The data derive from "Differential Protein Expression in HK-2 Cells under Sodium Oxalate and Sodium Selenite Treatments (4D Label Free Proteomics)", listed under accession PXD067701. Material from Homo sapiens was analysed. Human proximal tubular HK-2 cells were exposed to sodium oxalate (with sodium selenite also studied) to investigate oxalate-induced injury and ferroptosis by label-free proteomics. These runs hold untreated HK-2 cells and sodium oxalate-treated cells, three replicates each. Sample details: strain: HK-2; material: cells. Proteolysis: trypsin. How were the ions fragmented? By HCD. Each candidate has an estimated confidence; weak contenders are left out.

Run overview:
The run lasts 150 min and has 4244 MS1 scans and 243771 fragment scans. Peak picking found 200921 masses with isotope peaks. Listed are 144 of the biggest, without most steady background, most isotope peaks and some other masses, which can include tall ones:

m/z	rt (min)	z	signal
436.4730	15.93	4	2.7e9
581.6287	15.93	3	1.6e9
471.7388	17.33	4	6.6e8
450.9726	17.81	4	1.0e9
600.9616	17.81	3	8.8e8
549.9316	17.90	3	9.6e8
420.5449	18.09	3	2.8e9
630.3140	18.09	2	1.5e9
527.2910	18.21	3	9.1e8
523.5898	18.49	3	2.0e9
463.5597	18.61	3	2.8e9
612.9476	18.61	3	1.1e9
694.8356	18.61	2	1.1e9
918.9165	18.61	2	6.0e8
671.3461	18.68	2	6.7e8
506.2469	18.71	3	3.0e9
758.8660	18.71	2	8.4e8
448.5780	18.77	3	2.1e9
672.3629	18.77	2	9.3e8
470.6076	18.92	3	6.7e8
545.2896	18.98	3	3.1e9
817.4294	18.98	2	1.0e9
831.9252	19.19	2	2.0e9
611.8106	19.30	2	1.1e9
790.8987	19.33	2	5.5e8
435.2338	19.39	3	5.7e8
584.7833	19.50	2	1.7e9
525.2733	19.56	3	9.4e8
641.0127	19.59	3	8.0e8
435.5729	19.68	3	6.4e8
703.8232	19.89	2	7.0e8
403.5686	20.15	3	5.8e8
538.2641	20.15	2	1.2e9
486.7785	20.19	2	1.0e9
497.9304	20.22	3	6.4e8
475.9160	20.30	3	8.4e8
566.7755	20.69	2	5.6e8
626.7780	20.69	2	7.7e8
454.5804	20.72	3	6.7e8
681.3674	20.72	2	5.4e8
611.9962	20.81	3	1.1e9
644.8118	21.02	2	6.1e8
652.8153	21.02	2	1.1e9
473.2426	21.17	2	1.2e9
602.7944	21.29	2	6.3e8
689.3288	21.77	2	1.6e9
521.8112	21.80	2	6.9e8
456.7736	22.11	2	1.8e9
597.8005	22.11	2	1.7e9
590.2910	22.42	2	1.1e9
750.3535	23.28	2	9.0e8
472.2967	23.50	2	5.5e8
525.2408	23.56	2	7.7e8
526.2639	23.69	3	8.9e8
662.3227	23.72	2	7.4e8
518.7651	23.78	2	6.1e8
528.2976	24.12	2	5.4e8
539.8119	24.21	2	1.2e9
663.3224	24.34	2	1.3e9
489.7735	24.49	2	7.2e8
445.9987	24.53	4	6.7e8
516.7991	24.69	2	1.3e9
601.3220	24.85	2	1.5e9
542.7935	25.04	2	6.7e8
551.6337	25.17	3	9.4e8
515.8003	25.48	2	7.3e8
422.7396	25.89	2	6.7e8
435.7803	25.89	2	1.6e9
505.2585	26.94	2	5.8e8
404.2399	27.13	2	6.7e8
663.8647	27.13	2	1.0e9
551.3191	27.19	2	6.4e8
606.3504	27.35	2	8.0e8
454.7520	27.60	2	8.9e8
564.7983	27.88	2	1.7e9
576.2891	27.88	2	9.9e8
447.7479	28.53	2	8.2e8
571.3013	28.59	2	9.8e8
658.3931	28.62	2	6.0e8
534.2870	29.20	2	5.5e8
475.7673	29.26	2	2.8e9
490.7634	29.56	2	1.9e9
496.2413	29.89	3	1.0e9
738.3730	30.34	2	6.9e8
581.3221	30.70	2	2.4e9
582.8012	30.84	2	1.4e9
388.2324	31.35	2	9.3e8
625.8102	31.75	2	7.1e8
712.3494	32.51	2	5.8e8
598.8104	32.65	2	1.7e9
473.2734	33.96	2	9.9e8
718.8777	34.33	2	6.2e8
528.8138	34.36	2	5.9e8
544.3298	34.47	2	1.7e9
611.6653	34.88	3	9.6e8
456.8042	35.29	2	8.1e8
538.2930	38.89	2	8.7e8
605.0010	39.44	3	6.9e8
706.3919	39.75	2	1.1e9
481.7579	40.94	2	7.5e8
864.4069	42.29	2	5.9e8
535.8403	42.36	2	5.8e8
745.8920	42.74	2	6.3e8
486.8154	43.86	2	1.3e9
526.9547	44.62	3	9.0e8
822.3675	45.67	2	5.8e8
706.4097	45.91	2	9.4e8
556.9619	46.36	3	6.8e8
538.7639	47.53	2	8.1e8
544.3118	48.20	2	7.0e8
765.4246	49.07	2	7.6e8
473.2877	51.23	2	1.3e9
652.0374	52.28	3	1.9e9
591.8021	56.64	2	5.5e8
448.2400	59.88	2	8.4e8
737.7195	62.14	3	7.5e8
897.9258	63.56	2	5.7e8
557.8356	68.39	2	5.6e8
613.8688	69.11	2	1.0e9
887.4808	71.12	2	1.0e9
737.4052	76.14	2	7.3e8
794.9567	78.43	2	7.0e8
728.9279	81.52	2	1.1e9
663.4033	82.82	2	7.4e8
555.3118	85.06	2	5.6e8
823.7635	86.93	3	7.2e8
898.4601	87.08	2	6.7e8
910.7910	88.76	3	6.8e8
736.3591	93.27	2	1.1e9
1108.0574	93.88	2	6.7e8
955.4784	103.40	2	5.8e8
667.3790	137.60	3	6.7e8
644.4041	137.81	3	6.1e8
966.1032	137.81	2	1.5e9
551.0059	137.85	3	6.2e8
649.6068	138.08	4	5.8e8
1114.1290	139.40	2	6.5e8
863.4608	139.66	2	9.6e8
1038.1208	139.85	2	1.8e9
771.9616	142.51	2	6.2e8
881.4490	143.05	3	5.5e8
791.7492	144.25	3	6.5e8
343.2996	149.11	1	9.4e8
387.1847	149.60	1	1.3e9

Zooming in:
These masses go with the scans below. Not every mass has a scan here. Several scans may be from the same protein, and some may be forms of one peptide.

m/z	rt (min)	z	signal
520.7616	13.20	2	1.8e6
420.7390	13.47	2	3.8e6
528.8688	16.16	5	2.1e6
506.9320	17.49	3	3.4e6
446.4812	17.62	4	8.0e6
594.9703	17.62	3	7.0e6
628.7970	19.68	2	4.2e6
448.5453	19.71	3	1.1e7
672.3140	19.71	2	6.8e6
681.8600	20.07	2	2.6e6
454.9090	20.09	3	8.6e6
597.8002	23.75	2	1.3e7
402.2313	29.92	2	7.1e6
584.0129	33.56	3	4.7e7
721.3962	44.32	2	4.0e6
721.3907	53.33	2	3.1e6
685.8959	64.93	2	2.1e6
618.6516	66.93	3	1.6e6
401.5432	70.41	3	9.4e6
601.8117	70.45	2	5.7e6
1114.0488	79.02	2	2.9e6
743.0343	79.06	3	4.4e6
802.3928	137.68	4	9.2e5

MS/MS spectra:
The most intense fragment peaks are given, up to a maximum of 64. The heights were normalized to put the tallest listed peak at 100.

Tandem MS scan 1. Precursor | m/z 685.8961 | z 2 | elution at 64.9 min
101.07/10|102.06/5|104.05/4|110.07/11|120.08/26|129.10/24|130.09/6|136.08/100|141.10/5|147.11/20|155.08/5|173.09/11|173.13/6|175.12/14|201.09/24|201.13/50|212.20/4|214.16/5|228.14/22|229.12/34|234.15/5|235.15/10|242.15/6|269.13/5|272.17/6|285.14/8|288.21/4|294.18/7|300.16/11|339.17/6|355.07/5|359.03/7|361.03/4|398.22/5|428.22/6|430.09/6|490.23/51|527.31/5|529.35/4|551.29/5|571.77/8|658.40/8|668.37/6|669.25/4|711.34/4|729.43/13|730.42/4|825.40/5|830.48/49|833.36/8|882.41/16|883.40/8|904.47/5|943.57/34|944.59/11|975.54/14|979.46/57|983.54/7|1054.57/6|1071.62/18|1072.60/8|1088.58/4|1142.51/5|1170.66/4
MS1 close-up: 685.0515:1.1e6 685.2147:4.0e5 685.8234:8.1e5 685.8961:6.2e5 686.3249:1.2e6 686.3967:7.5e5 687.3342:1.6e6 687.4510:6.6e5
Interpreted peaks: y1 = 175.12; y2 = 288.21; y4 = 529.35; y5 = 658.40; y6 = 729.43; y7 = 830.48; y8 = 943.57; y9 = 1071.62; b2 = 201.09; b3 = 300.16; b4 = 428.22; y9-H2O++ = 527.31; b8-NH3 = 825.40; a2 = 173.09; imm. Q = 101.07; imm. E = 102.06
Ranked matches:
* AEVQITAEQLLR | very high
Source protein: Crooked neck-like protein 1 (CRNKL1, Q9BZJ0)

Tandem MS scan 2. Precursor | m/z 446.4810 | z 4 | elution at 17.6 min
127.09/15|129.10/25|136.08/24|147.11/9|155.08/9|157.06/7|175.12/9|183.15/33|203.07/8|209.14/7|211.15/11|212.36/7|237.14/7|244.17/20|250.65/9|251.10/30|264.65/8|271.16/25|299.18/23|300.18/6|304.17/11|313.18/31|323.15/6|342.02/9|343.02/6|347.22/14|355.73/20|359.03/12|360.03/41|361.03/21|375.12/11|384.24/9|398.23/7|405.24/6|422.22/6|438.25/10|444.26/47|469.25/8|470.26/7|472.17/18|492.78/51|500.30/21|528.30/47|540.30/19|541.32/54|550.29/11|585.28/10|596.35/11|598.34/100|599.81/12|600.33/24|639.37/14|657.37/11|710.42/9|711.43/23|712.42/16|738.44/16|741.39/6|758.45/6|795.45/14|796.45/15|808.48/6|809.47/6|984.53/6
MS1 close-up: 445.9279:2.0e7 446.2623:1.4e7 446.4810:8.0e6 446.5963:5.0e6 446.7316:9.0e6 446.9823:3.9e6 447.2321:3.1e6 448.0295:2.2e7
Interpreted peaks: y1 = 147.11; y2 = 244.17; y6 = 758.45; y8 = 984.53; y8++ = 492.78; y9++ = 550.29; y10++ = 599.81; y12+++ = 470.26; b2 = 203.07; b4 = 375.12; b5 = 472.17; y1-H2O = 129.10
Ranked matches:
* SDGDPIVDPEKEKEPK | high
Source protein: SWI/SNF complex subunit SMARCC2 (SMARCC2, Q8TAQ2)

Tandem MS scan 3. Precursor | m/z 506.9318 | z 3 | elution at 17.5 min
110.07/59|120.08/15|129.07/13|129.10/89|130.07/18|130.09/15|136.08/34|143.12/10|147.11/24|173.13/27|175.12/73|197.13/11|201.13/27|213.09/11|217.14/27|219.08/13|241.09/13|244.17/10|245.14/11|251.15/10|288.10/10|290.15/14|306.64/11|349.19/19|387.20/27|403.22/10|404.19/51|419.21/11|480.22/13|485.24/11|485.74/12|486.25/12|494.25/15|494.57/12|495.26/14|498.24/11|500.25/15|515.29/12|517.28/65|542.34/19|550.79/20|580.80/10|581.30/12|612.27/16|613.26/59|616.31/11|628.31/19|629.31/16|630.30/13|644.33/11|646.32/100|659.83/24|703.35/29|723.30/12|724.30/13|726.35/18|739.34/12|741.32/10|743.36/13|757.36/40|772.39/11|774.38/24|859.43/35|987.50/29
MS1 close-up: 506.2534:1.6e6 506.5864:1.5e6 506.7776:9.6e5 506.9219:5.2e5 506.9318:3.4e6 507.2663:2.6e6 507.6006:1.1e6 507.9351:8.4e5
Interpreted peaks: y1 = 175.12; y2 = 290.15; y3 = 387.20; y4 = 515.29; y5 = 644.33; y6 = 772.39; y7 = 859.43; y8 = 987.50; y8++ = 494.25; y9++ = 550.79; y10++ = 616.31; y11++ = 659.83; y12++ = 703.35; b2 = 201.13; b4 = 419.21; y8-H2O++ = 485.24; y8-NH3++ = 485.74; a2 = 173.13
Ranked matches:
* ISSMIQSQEKPDR | very high
Source protein: Aspartate--tRNA ligase, cytoplasmic (DARS1, P14868)

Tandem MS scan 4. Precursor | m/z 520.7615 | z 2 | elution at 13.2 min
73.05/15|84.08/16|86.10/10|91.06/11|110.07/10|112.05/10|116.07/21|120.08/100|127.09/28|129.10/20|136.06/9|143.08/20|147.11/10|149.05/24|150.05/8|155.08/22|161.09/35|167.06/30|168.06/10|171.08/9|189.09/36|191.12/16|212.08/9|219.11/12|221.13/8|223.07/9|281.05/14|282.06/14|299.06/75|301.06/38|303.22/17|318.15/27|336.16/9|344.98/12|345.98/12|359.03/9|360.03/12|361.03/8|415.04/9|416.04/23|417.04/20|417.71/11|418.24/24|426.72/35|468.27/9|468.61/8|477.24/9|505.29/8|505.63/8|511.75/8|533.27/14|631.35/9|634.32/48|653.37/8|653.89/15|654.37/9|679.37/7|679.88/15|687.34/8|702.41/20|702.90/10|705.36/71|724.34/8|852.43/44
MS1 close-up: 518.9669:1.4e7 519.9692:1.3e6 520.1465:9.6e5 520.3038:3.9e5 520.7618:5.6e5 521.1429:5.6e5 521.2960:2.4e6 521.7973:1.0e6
Interpreted peaks: y1 = 147.11; y2 = 303.22; y3 = 418.24; y4 = 533.27; y5 = 634.32; y6 = 705.36; y7 = 852.43; y7++ = 426.72; y8++ = 477.24; b2 = 189.09; b3 = 336.16; y1-H2O = 129.10; y6-H2O = 687.34; y7-H2O++ = 417.71; b2-H2O = 171.08; b3-H2O = 318.15; a2 = 161.09; p-H2O++ = 511.75; internal FA-CO = 191.12; internal FA = 219.11; imm. K-NH3 = 84.08; imm. F = 120.08
Ranked matches:
* STFATDDRK | very high
Source protein: Enoyl-CoA hydratase, mitochondrial (ECHS1, P30084)

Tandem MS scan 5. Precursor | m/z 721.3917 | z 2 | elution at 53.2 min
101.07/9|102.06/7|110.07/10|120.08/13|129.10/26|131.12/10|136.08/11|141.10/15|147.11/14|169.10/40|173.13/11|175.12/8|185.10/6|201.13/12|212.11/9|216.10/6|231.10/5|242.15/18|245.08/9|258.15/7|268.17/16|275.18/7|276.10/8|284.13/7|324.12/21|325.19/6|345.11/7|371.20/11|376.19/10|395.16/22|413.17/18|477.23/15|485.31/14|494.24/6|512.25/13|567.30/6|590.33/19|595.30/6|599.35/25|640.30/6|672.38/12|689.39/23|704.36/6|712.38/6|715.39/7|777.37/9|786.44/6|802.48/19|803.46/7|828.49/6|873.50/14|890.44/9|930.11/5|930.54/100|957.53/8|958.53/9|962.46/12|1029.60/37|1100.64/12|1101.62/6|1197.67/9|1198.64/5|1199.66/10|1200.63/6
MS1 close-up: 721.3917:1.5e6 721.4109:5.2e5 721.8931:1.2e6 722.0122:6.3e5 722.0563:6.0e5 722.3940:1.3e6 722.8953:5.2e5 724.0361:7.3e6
Interpreted peaks: y1 = 147.11; y4 = 376.19; y5 = 477.23; y6 = 590.33; y7 = 689.39; y8 = 802.48; y9 = 873.50; y10 = 930.54; y11 = 1029.60; y12 = 1100.64; y13++ = 599.35; b2 = 245.08; b4 = 413.17; b5 = 512.25; b7 = 640.30; y1-H2O = 129.10; b3-H2O = 324.12; b4-H2O = 395.16; b5-H2O = 494.24; a1 = 102.06; p-H2O++ = 712.38; internal PA-CO = 141.10; internal PA = 169.10; internal TGG = 216.10; internal GAI = 242.15; internal PAV = 268.17; internal DPA = 284.13
Ranked matches:
* EDPAVGAIVLTGGDK | very high
Source protein: Enoyl-CoA hydratase, mitochondrial (ECHS1, P30084)

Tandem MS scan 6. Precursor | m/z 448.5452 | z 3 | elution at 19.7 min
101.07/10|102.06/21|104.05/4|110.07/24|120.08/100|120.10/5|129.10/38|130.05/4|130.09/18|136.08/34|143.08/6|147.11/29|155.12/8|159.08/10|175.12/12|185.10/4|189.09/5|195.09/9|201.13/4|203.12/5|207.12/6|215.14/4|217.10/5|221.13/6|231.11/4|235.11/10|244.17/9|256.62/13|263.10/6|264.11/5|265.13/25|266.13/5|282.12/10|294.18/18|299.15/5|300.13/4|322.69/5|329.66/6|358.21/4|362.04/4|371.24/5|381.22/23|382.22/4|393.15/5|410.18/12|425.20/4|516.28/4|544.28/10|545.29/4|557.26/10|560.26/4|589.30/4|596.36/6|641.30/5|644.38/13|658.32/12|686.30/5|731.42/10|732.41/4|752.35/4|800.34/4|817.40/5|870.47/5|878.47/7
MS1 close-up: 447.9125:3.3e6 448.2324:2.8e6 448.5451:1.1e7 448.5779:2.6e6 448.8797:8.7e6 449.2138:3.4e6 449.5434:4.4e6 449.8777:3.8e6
Interpreted peaks: y1 = 147.11; y2 = 294.18; y3 = 381.22; y4 = 544.28; y5 = 658.32; b3 = 282.12; b4 = 410.18; b6 = 686.30; b7 = 800.34; y1-H2O = 129.10; y1-NH3 = 130.09; y5-NH3 = 641.30; b3-H2O = 264.11; b4-NH3 = 393.15; internal GH = 195.09; internal SF-CO = 207.12; internal SF-H2O = 217.10; internal SF = 235.11; internal HQ = 266.13; imm. Q = 101.07; imm. E = 102.06; imm. H = 110.07; imm. F = 120.08; imm. Y = 136.08
Ranked matches:
* SGHQFENYSFK | very high
Source protein: Insulin-like growth factor 2 mRNA-binding protein 2 (IGF2BP2, Q9Y6M1)

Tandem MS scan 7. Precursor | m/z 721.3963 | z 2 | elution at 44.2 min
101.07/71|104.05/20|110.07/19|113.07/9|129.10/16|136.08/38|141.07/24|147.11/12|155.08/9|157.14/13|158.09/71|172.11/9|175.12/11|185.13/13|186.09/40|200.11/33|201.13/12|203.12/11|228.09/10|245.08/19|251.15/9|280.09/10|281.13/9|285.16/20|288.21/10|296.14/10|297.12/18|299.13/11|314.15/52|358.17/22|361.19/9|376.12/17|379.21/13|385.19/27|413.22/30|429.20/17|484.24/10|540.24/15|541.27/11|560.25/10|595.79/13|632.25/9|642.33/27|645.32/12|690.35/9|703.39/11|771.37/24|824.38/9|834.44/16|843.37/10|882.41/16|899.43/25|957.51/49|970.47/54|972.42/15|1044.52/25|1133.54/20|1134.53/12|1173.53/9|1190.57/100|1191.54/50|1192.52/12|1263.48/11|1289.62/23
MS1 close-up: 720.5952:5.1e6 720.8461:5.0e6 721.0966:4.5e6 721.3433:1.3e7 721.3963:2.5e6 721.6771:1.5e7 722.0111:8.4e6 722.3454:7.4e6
Interpreted peaks: y1 = 175.12; y2 = 288.21; y6 = 690.35; y9 = 957.51; b3 = 285.16; y1-NH3 = 158.09
Ranked matches:
* IGNLSPAVTADDLR | moderate
Source protein: Insulin-like growth factor 2 mRNA-binding protein 2 (IGF2BP2, Q9Y6M1), if the peptide is right

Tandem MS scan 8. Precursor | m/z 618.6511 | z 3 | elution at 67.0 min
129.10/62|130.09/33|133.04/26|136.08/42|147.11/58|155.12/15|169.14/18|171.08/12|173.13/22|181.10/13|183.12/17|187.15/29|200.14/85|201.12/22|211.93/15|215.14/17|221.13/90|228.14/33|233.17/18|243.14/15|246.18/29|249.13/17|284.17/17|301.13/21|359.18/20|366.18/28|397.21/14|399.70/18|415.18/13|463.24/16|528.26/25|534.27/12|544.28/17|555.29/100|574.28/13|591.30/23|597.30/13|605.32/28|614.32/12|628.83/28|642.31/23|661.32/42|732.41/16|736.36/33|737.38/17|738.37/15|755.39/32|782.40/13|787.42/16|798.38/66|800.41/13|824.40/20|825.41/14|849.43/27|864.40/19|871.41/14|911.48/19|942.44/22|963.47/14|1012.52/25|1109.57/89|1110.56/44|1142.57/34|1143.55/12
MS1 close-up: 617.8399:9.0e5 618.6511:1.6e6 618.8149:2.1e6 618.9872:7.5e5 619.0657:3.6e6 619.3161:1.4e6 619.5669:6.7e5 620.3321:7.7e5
Interpreted peaks: y1 = 147.11; y5 = 605.32; y6 = 736.36; y7 = 849.43; y1-H2O = 129.10; y1-NH3 = 130.09
Ranked matches:
* MSPPPGNAGPVIMSIEEK | low
Source protein: Polyadenylate-binding protein 2 (PABPN1, Q86U42) (or a close relative), if the peptide is right

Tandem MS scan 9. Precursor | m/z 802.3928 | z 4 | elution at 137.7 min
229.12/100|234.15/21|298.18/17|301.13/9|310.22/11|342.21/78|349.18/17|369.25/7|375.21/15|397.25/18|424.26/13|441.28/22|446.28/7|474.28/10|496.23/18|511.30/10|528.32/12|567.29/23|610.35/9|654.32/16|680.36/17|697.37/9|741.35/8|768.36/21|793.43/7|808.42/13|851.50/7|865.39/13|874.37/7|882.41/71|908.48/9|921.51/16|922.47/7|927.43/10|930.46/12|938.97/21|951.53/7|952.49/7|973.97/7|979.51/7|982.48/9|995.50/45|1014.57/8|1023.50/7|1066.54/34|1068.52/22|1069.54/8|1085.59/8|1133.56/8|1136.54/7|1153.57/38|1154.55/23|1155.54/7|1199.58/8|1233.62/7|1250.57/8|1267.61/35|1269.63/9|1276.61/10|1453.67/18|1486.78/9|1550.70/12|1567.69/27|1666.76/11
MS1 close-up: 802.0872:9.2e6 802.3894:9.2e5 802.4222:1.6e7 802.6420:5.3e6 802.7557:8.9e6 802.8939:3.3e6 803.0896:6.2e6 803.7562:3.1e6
Interpreted peaks: y5 = 567.29; y6 = 680.36; y8 = 908.48; y9 = 1068.52; b9 = 851.50; b10 = 1014.57; b11 = 1085.59; b19++ = 938.97; b19-NH3++ = 930.46; b20-H2O++ = 995.50
Ranked matches:
* KPVIAAVN(deam)GYAFGGGC(cam)ELAMMC(cam)DIIYAGEK | moderate
Source protein: Enoyl-CoA hydratase, mitochondrial (ECHS1, P30084), if the peptide is right

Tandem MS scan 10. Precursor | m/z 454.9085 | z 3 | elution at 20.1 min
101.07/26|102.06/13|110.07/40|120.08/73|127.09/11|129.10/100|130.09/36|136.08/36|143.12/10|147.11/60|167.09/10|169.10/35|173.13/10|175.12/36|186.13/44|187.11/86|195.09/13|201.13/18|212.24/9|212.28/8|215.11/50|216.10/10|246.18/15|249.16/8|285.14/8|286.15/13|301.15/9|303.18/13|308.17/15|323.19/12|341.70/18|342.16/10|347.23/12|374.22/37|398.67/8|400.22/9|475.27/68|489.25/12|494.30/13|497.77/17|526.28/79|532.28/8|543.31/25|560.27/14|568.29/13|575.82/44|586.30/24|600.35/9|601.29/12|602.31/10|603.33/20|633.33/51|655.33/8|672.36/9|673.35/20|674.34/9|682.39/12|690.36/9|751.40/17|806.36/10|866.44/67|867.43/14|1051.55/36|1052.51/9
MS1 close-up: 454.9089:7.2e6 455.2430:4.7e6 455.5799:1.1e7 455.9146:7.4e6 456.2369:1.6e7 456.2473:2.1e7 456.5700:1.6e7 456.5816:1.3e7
Interpreted peaks: y1 = 175.12; y2 = 303.18; y3 = 374.22; y4 = 475.27; y5 = 603.33; y6 = 690.36; b3 = 308.17; b5 = 602.31; b6 = 673.35; y2-NH3 = 286.15; y5-NH3 = 586.30; y6-H2O = 672.36; b6-H2O = 655.33; a2 = 143.12; internal QTA = 301.15; internal GHF = 342.16; imm. Q = 101.07; imm. H = 110.07; imm. F = 120.08
Ranked matches:
* IGHFFASQTAQR | very high
Source protein: Insulin-like growth factor 2 mRNA-binding protein 2 (IGF2BP2, Q9Y6M1)

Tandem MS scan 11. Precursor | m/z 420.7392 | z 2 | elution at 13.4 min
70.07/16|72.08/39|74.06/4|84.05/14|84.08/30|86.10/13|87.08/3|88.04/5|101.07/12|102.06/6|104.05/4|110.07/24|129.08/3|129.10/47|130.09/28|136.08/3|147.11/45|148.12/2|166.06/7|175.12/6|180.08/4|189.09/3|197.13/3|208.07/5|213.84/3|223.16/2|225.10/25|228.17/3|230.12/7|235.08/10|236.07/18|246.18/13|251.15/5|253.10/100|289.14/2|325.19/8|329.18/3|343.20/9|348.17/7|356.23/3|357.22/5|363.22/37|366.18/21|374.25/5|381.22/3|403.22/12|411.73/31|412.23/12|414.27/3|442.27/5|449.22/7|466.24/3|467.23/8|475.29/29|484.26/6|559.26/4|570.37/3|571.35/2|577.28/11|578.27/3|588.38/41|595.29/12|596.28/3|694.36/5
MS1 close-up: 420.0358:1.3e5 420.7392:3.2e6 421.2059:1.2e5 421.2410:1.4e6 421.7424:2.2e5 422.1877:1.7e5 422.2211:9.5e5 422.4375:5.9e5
Interpreted peaks: y1 = 147.11; y2 = 246.18; y3 = 374.25; y4 = 475.29; y5 = 588.38; y6++ = 363.22; b2 = 253.10; b3 = 366.18; b4 = 467.23; b5 = 595.29; b6 = 694.36; y1-H2O = 129.10; y1-NH3 = 130.09; y2-H2O = 228.17; y3-NH3 = 357.22; y5-H2O = 570.37; y5-NH3 = 571.35; b2-H2O = 235.08; b3-H2O = 348.17; b4-H2O = 449.22; b5-H2O = 577.28; b5-NH3 = 578.27; b5-H2O++ = 289.14; a1 = 88.04; a2 = 225.10; p-H2O++ = 411.73; p-NH3++ = 412.23; internal HL-CO = 223.16; internal TQ = 230.12; internal HL = 251.15; internal LTQ-H2O = 325.19; internal TQV = 329.18; internal LTQ = 343.20; internal LTQV = 442.27; imm. V = 72.08; imm. T = 74.06; imm. Q-NH3 = 84.05; imm. K-NH3 = 84.08; imm. L/I = 86.10; imm. Q = 101.07; imm. H = 110.07; y1 13C = 148.12
Ranked matches:
* DHLTQVK | very high
Source protein: Enoyl-CoA hydratase, mitochondrial (ECHS1, P30084)

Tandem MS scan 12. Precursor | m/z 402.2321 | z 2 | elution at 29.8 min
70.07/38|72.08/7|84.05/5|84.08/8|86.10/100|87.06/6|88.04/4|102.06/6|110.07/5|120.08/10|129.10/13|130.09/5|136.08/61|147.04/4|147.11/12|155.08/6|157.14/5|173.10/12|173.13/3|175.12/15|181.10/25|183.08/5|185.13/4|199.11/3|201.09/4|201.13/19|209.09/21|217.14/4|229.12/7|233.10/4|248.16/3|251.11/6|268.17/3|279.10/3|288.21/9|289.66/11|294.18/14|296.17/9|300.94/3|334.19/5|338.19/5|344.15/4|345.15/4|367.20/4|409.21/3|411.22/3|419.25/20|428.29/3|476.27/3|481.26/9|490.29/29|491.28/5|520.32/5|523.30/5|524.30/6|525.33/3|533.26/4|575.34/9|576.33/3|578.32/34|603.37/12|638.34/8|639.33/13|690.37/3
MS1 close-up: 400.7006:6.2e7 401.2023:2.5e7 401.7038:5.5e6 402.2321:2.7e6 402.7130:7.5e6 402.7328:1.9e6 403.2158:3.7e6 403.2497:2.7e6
Interpreted peaks: y1 = 175.12; y2 = 288.21; y3 = 419.25; y4 = 490.29; y5 = 603.37; b2 = 201.09; b2-H2O = 183.08; a1 = 102.06; a2 = 173.10; imm. E-H2O = 84.05; imm. L/I = 86.10
Ranked matches:
* EALAMLR | very high
Source protein: Aspartate--tRNA ligase, cytoplasmic (DARS1, P14868)

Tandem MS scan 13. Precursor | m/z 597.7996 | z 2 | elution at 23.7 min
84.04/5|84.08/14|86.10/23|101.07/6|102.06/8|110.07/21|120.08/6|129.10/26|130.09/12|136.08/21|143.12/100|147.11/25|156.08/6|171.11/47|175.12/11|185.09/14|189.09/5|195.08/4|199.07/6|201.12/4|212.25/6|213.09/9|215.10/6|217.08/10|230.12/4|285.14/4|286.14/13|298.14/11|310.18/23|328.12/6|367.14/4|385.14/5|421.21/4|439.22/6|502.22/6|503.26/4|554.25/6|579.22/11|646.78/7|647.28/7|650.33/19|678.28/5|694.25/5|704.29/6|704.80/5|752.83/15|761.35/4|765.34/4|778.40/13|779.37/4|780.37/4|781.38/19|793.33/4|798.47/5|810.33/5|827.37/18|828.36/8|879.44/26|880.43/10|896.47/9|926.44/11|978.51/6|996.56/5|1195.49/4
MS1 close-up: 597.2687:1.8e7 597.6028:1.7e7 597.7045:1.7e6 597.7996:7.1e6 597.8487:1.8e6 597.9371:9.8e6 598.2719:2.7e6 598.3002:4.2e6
Interpreted peaks: y1 = 175.12; y4 = 503.26; y5 = 650.33; y6 = 778.40; y7 = 879.44; y8 = 978.51; b2 = 217.08; y6-NH3 = 761.35; b2-H2O = 199.07; b3-H2O = 298.14; a2 = 189.09; imm. Q-NH3 = 84.04; imm. Q = 101.07; imm. F = 120.08
Ranked matches:
* DTVTQFDNVR | very high
Source protein: SWI/SNF complex subunit SMARCC2 (SMARCC2, Q8TAQ2)

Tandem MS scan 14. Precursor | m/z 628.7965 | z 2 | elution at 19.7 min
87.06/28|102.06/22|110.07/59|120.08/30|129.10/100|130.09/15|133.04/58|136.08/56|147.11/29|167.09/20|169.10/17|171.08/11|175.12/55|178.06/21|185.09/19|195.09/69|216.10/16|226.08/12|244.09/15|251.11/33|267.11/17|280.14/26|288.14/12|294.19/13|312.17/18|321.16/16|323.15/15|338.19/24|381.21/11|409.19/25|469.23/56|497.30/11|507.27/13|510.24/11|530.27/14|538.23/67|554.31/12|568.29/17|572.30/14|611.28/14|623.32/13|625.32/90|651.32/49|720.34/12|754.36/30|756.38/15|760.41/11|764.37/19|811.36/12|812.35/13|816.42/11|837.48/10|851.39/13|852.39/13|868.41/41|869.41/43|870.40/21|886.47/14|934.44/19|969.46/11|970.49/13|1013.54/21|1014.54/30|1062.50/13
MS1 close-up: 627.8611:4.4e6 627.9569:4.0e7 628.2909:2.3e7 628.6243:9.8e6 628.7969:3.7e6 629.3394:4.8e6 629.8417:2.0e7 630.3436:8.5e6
Relative to scan 6, this peptide measures about 87.04 Da lighter. The two peak together, so the shorter may have broken off the longer in the ion source. Shared peaks include scan 6's y1, y2 and y3. Moved by the same mass: scan 6's b3 to 195.09 (b2 here), b4 to 323.15 (b3 here).
Interpreted peaks: y1 = 147.11; y2 = 294.19; y3 = 381.21; y7 = 934.44; y8 = 1062.50; b2 = 195.09; b3 = 323.15; y1-H2O = 129.10; y1-NH3 = 130.09; a2 = 167.09; imm. N = 87.06; imm. E = 102.06; imm. H = 110.07; imm. F = 120.08; imm. Y = 136.08
Ranked matches:
* GHQFENYSFK | moderate
Source protein: Insulin-like growth factor 2 mRNA-binding protein 2 (IGF2BP2, Q9Y6M1), if the peptide is right

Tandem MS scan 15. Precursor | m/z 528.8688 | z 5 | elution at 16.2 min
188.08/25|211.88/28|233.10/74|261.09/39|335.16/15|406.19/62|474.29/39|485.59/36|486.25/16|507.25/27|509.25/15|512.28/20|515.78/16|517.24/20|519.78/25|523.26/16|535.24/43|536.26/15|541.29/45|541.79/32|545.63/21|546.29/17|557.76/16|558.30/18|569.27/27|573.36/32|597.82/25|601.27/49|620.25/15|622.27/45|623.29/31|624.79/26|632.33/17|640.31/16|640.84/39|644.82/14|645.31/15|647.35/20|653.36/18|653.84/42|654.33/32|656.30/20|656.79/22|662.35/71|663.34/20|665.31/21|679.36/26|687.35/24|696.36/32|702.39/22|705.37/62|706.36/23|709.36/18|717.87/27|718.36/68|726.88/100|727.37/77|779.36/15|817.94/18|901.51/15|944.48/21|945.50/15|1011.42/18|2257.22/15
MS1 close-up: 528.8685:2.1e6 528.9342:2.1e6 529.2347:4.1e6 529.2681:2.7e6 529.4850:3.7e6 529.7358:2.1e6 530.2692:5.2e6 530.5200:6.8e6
Interpreted peaks: y2 = 335.16; y3 = 406.19; y4 = 535.24; y5 = 622.27; b16++ = 817.94; b16+++ = 545.63; b6-H2O = 569.27; b7-H2O = 640.31
Ranked matches:
* KENSGAAEKPVTIHATPEGTSEAC(cam)R | low
Source protein: Insulin-like growth factor 2 mRNA-binding protein 2 (IGF2BP2, Q9Y6M1), if the peptide is right

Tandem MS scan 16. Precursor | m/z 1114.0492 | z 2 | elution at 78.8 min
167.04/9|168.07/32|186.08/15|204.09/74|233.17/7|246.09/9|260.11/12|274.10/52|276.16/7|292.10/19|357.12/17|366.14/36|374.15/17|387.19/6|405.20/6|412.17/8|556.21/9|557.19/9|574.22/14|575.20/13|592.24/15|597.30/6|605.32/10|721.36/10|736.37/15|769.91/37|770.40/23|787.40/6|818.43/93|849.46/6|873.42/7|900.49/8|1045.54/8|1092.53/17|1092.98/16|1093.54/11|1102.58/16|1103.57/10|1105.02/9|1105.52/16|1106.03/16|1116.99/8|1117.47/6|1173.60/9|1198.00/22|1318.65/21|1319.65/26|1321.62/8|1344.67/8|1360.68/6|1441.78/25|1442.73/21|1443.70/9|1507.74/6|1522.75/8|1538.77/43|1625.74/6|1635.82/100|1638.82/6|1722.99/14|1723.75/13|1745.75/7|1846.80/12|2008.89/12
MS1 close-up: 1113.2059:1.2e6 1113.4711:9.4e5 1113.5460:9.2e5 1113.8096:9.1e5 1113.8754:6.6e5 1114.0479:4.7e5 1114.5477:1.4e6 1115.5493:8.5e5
Interpreted peaks: y2 = 276.16; y3 = 405.20; y5 = 605.32; y6 = 736.37; y7 = 849.46; y9 = 1045.54; y10 = 1102.58; y11 = 1173.60; y13 = 1344.67; y14++ = 721.36; y15 = 1538.77; y15++ = 769.91; y16 = 1635.82; y16++ = 818.43; b2 = 260.11; b3 = 374.15; y3-H2O = 387.19; b3-NH3 = 357.12; b5-H2O = 574.22; b5-NH3 = 575.20; p-H2O++ = 1105.02; p-NH3++ = 1105.52; internal MN = 246.09
Ranked matches:
* QMNMSPPPGNAGPVIMSIEEK | very high
Source protein: Polyadenylate-binding protein 2 (PABPN1, Q86U42) (or a close relative)

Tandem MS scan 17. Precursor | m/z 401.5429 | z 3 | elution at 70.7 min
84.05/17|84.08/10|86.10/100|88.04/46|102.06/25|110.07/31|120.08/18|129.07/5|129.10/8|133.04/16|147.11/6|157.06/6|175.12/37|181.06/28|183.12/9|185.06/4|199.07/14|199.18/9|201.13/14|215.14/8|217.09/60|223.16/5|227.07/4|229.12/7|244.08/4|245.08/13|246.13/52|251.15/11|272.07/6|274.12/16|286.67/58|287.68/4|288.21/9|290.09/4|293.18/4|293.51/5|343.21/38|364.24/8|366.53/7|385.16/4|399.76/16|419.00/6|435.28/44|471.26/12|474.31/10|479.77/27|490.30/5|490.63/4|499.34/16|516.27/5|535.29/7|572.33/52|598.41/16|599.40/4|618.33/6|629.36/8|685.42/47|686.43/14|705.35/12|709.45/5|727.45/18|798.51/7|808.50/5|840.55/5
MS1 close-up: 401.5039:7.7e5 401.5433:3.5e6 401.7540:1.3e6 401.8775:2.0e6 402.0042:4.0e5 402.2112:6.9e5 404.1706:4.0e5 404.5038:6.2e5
Interpreted peaks: y1 = 175.12; y2 = 288.21; y3 = 435.28; y4 = 572.33; y4++ = 286.67; y5 = 685.42; y5++ = 343.21; y6 = 798.51; y6++ = 399.76; y7++ = 479.77; b2 = 245.08; y7-NH3++ = 471.26; y8-H2O++ = 535.29; b2-H2O = 227.07; a1 = 88.04; a2 = 217.09; internal LH-CO = 223.16; internal C(cam)I-CO = 246.13; internal LH = 251.15; internal EC(cam)-H2O = 272.07; internal C(cam)I = 274.12; internal EC(cam) = 290.09; internal ILH = 364.24; imm. E-H2O = 84.05; imm. L/I = 86.10; imm. E = 102.06; imm. H = 110.07; imm. F = 120.08; imm. C(cam) = 133.04
Ranked matches:
* DEC(cam)ILHFLR | very high
Source protein: SWI/SNF complex subunit SMARCC2 (SMARCC2, Q8TAQ2) (or a close relative)

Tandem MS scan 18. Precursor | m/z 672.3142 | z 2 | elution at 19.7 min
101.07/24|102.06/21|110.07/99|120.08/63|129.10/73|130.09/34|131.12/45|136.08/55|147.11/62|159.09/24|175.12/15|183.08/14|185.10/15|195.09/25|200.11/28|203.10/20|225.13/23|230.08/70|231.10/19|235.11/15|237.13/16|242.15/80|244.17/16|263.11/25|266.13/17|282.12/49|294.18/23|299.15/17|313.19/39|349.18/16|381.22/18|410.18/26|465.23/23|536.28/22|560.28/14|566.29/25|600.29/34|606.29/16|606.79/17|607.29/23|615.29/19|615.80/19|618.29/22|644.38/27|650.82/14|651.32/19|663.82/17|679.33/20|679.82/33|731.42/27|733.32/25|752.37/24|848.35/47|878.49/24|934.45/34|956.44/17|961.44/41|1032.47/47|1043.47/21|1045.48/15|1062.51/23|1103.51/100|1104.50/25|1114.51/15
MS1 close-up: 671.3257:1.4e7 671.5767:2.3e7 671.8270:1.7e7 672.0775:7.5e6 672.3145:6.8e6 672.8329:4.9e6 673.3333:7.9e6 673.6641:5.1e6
Same neutral mass as scan 6, in a different charge state and at about the same time. Recurring here: that scan's b3, b4, y1, y2 and y3.
Interpreted peaks: y1 = 147.11; y2 = 294.18; y3 = 381.22; y7 = 934.45; y8 = 1062.51; y9++ = 600.29; b3 = 282.12; b4 = 410.18; y1-H2O = 129.10; y1-NH3 = 130.09; y8-NH3 = 1045.48; imm. Q = 101.07; imm. E = 102.06; imm. H = 110.07; imm. F = 120.08; imm. Y = 136.08
Ranked matches:
* SGHQFENYSFK | very high
Source protein: Insulin-like growth factor 2 mRNA-binding protein 2 (IGF2BP2, Q9Y6M1)

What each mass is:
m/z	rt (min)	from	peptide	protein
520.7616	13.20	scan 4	STFATDDRK	ECHS1
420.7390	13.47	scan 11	DHLTQVK	ECHS1
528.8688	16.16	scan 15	KENSGAAEKPVTIHATPEGTSEAC(cam)R (uncertain)	IGF2BP2, if the peptide is right
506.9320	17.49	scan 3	ISSMIQSQEKPDR	DARS1
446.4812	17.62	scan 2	SDGDPIVDPEKEKEPK	SMARCC2
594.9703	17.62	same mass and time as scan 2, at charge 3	SDGDPIVDPEKEKEPK	SMARCC2
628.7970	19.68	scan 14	GHQFENYSFK (uncertain)	IGF2BP2, if the peptide is right
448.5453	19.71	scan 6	SGHQFENYSFK	IGF2BP2
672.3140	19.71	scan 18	SGHQFENYSFK	IGF2BP2
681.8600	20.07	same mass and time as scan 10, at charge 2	IGHFFASQTAQR	IGF2BP2
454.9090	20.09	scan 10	IGHFFASQTAQR	IGF2BP2
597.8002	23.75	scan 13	DTVTQFDNVR	SMARCC2
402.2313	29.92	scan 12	EALAMLR	DARS1
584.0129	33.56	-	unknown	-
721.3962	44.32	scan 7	IGNLSPAVTADDLR (uncertain)	IGF2BP2, if the peptide is right
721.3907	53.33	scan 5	EDPAVGAIVLTGGDK	ECHS1
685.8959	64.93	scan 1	AEVQITAEQLLR	CRNKL1
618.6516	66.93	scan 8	MSPPPGNAGPVIMSIEEK (uncertain)	PABPN1 (or a close relative), if the peptide is right
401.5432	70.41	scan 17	DEC(cam)ILHFLR	SMARCC2 (or a close relative)
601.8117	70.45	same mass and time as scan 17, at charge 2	DEC(cam)ILHFLR	SMARCC2 (or a close relative)
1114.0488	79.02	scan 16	QMNMSPPPGNAGPVIMSIEEK	PABPN1 (or a close relative)
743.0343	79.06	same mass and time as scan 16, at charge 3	QMNMSPPPGNAGPVIMSIEEK	PABPN1 (or a close relative)
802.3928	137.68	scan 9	KPVIAAVN(deam)GYAFGGGC(cam)ELAMMC(cam)DIIYAGEK (uncertain)	ECHS1, if the peptide is right

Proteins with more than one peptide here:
- Scans 2, 13 and 17: 3 peptides of SWI/SNF complex subunit SMARCC2 (SMARCC2, Q8TAQ2). These scans cover residues 19-28, 633-641 and 813-828 of its 1214 residues. 1 of the peptides could also come from a close relative.
- Scans 3 and 12: 2 peptides of Aspartate--tRNA ligase, cytoplasmic (DARS1, P14868). These scans cover residues 31-43 and 350-356 of its 501 residues.
- Scans 4, 5 and 11: 3 peptides of Enoyl-CoA hydratase, mitochondrial (ECHS1, P30084). These scans cover residues 78-92, 121-127 and 265-273 of its 290 residues. Scan 9 may belong here too.
- Scans 6, 10 and 18: 2 peptides of Insulin-like growth factor 2 mRNA-binding protein 2 (IGF2BP2, Q9Y6M1). These scans cover residues 141-151 and 562-573 of its 599 residues. Scans 7, 14 and 15 may belong here too.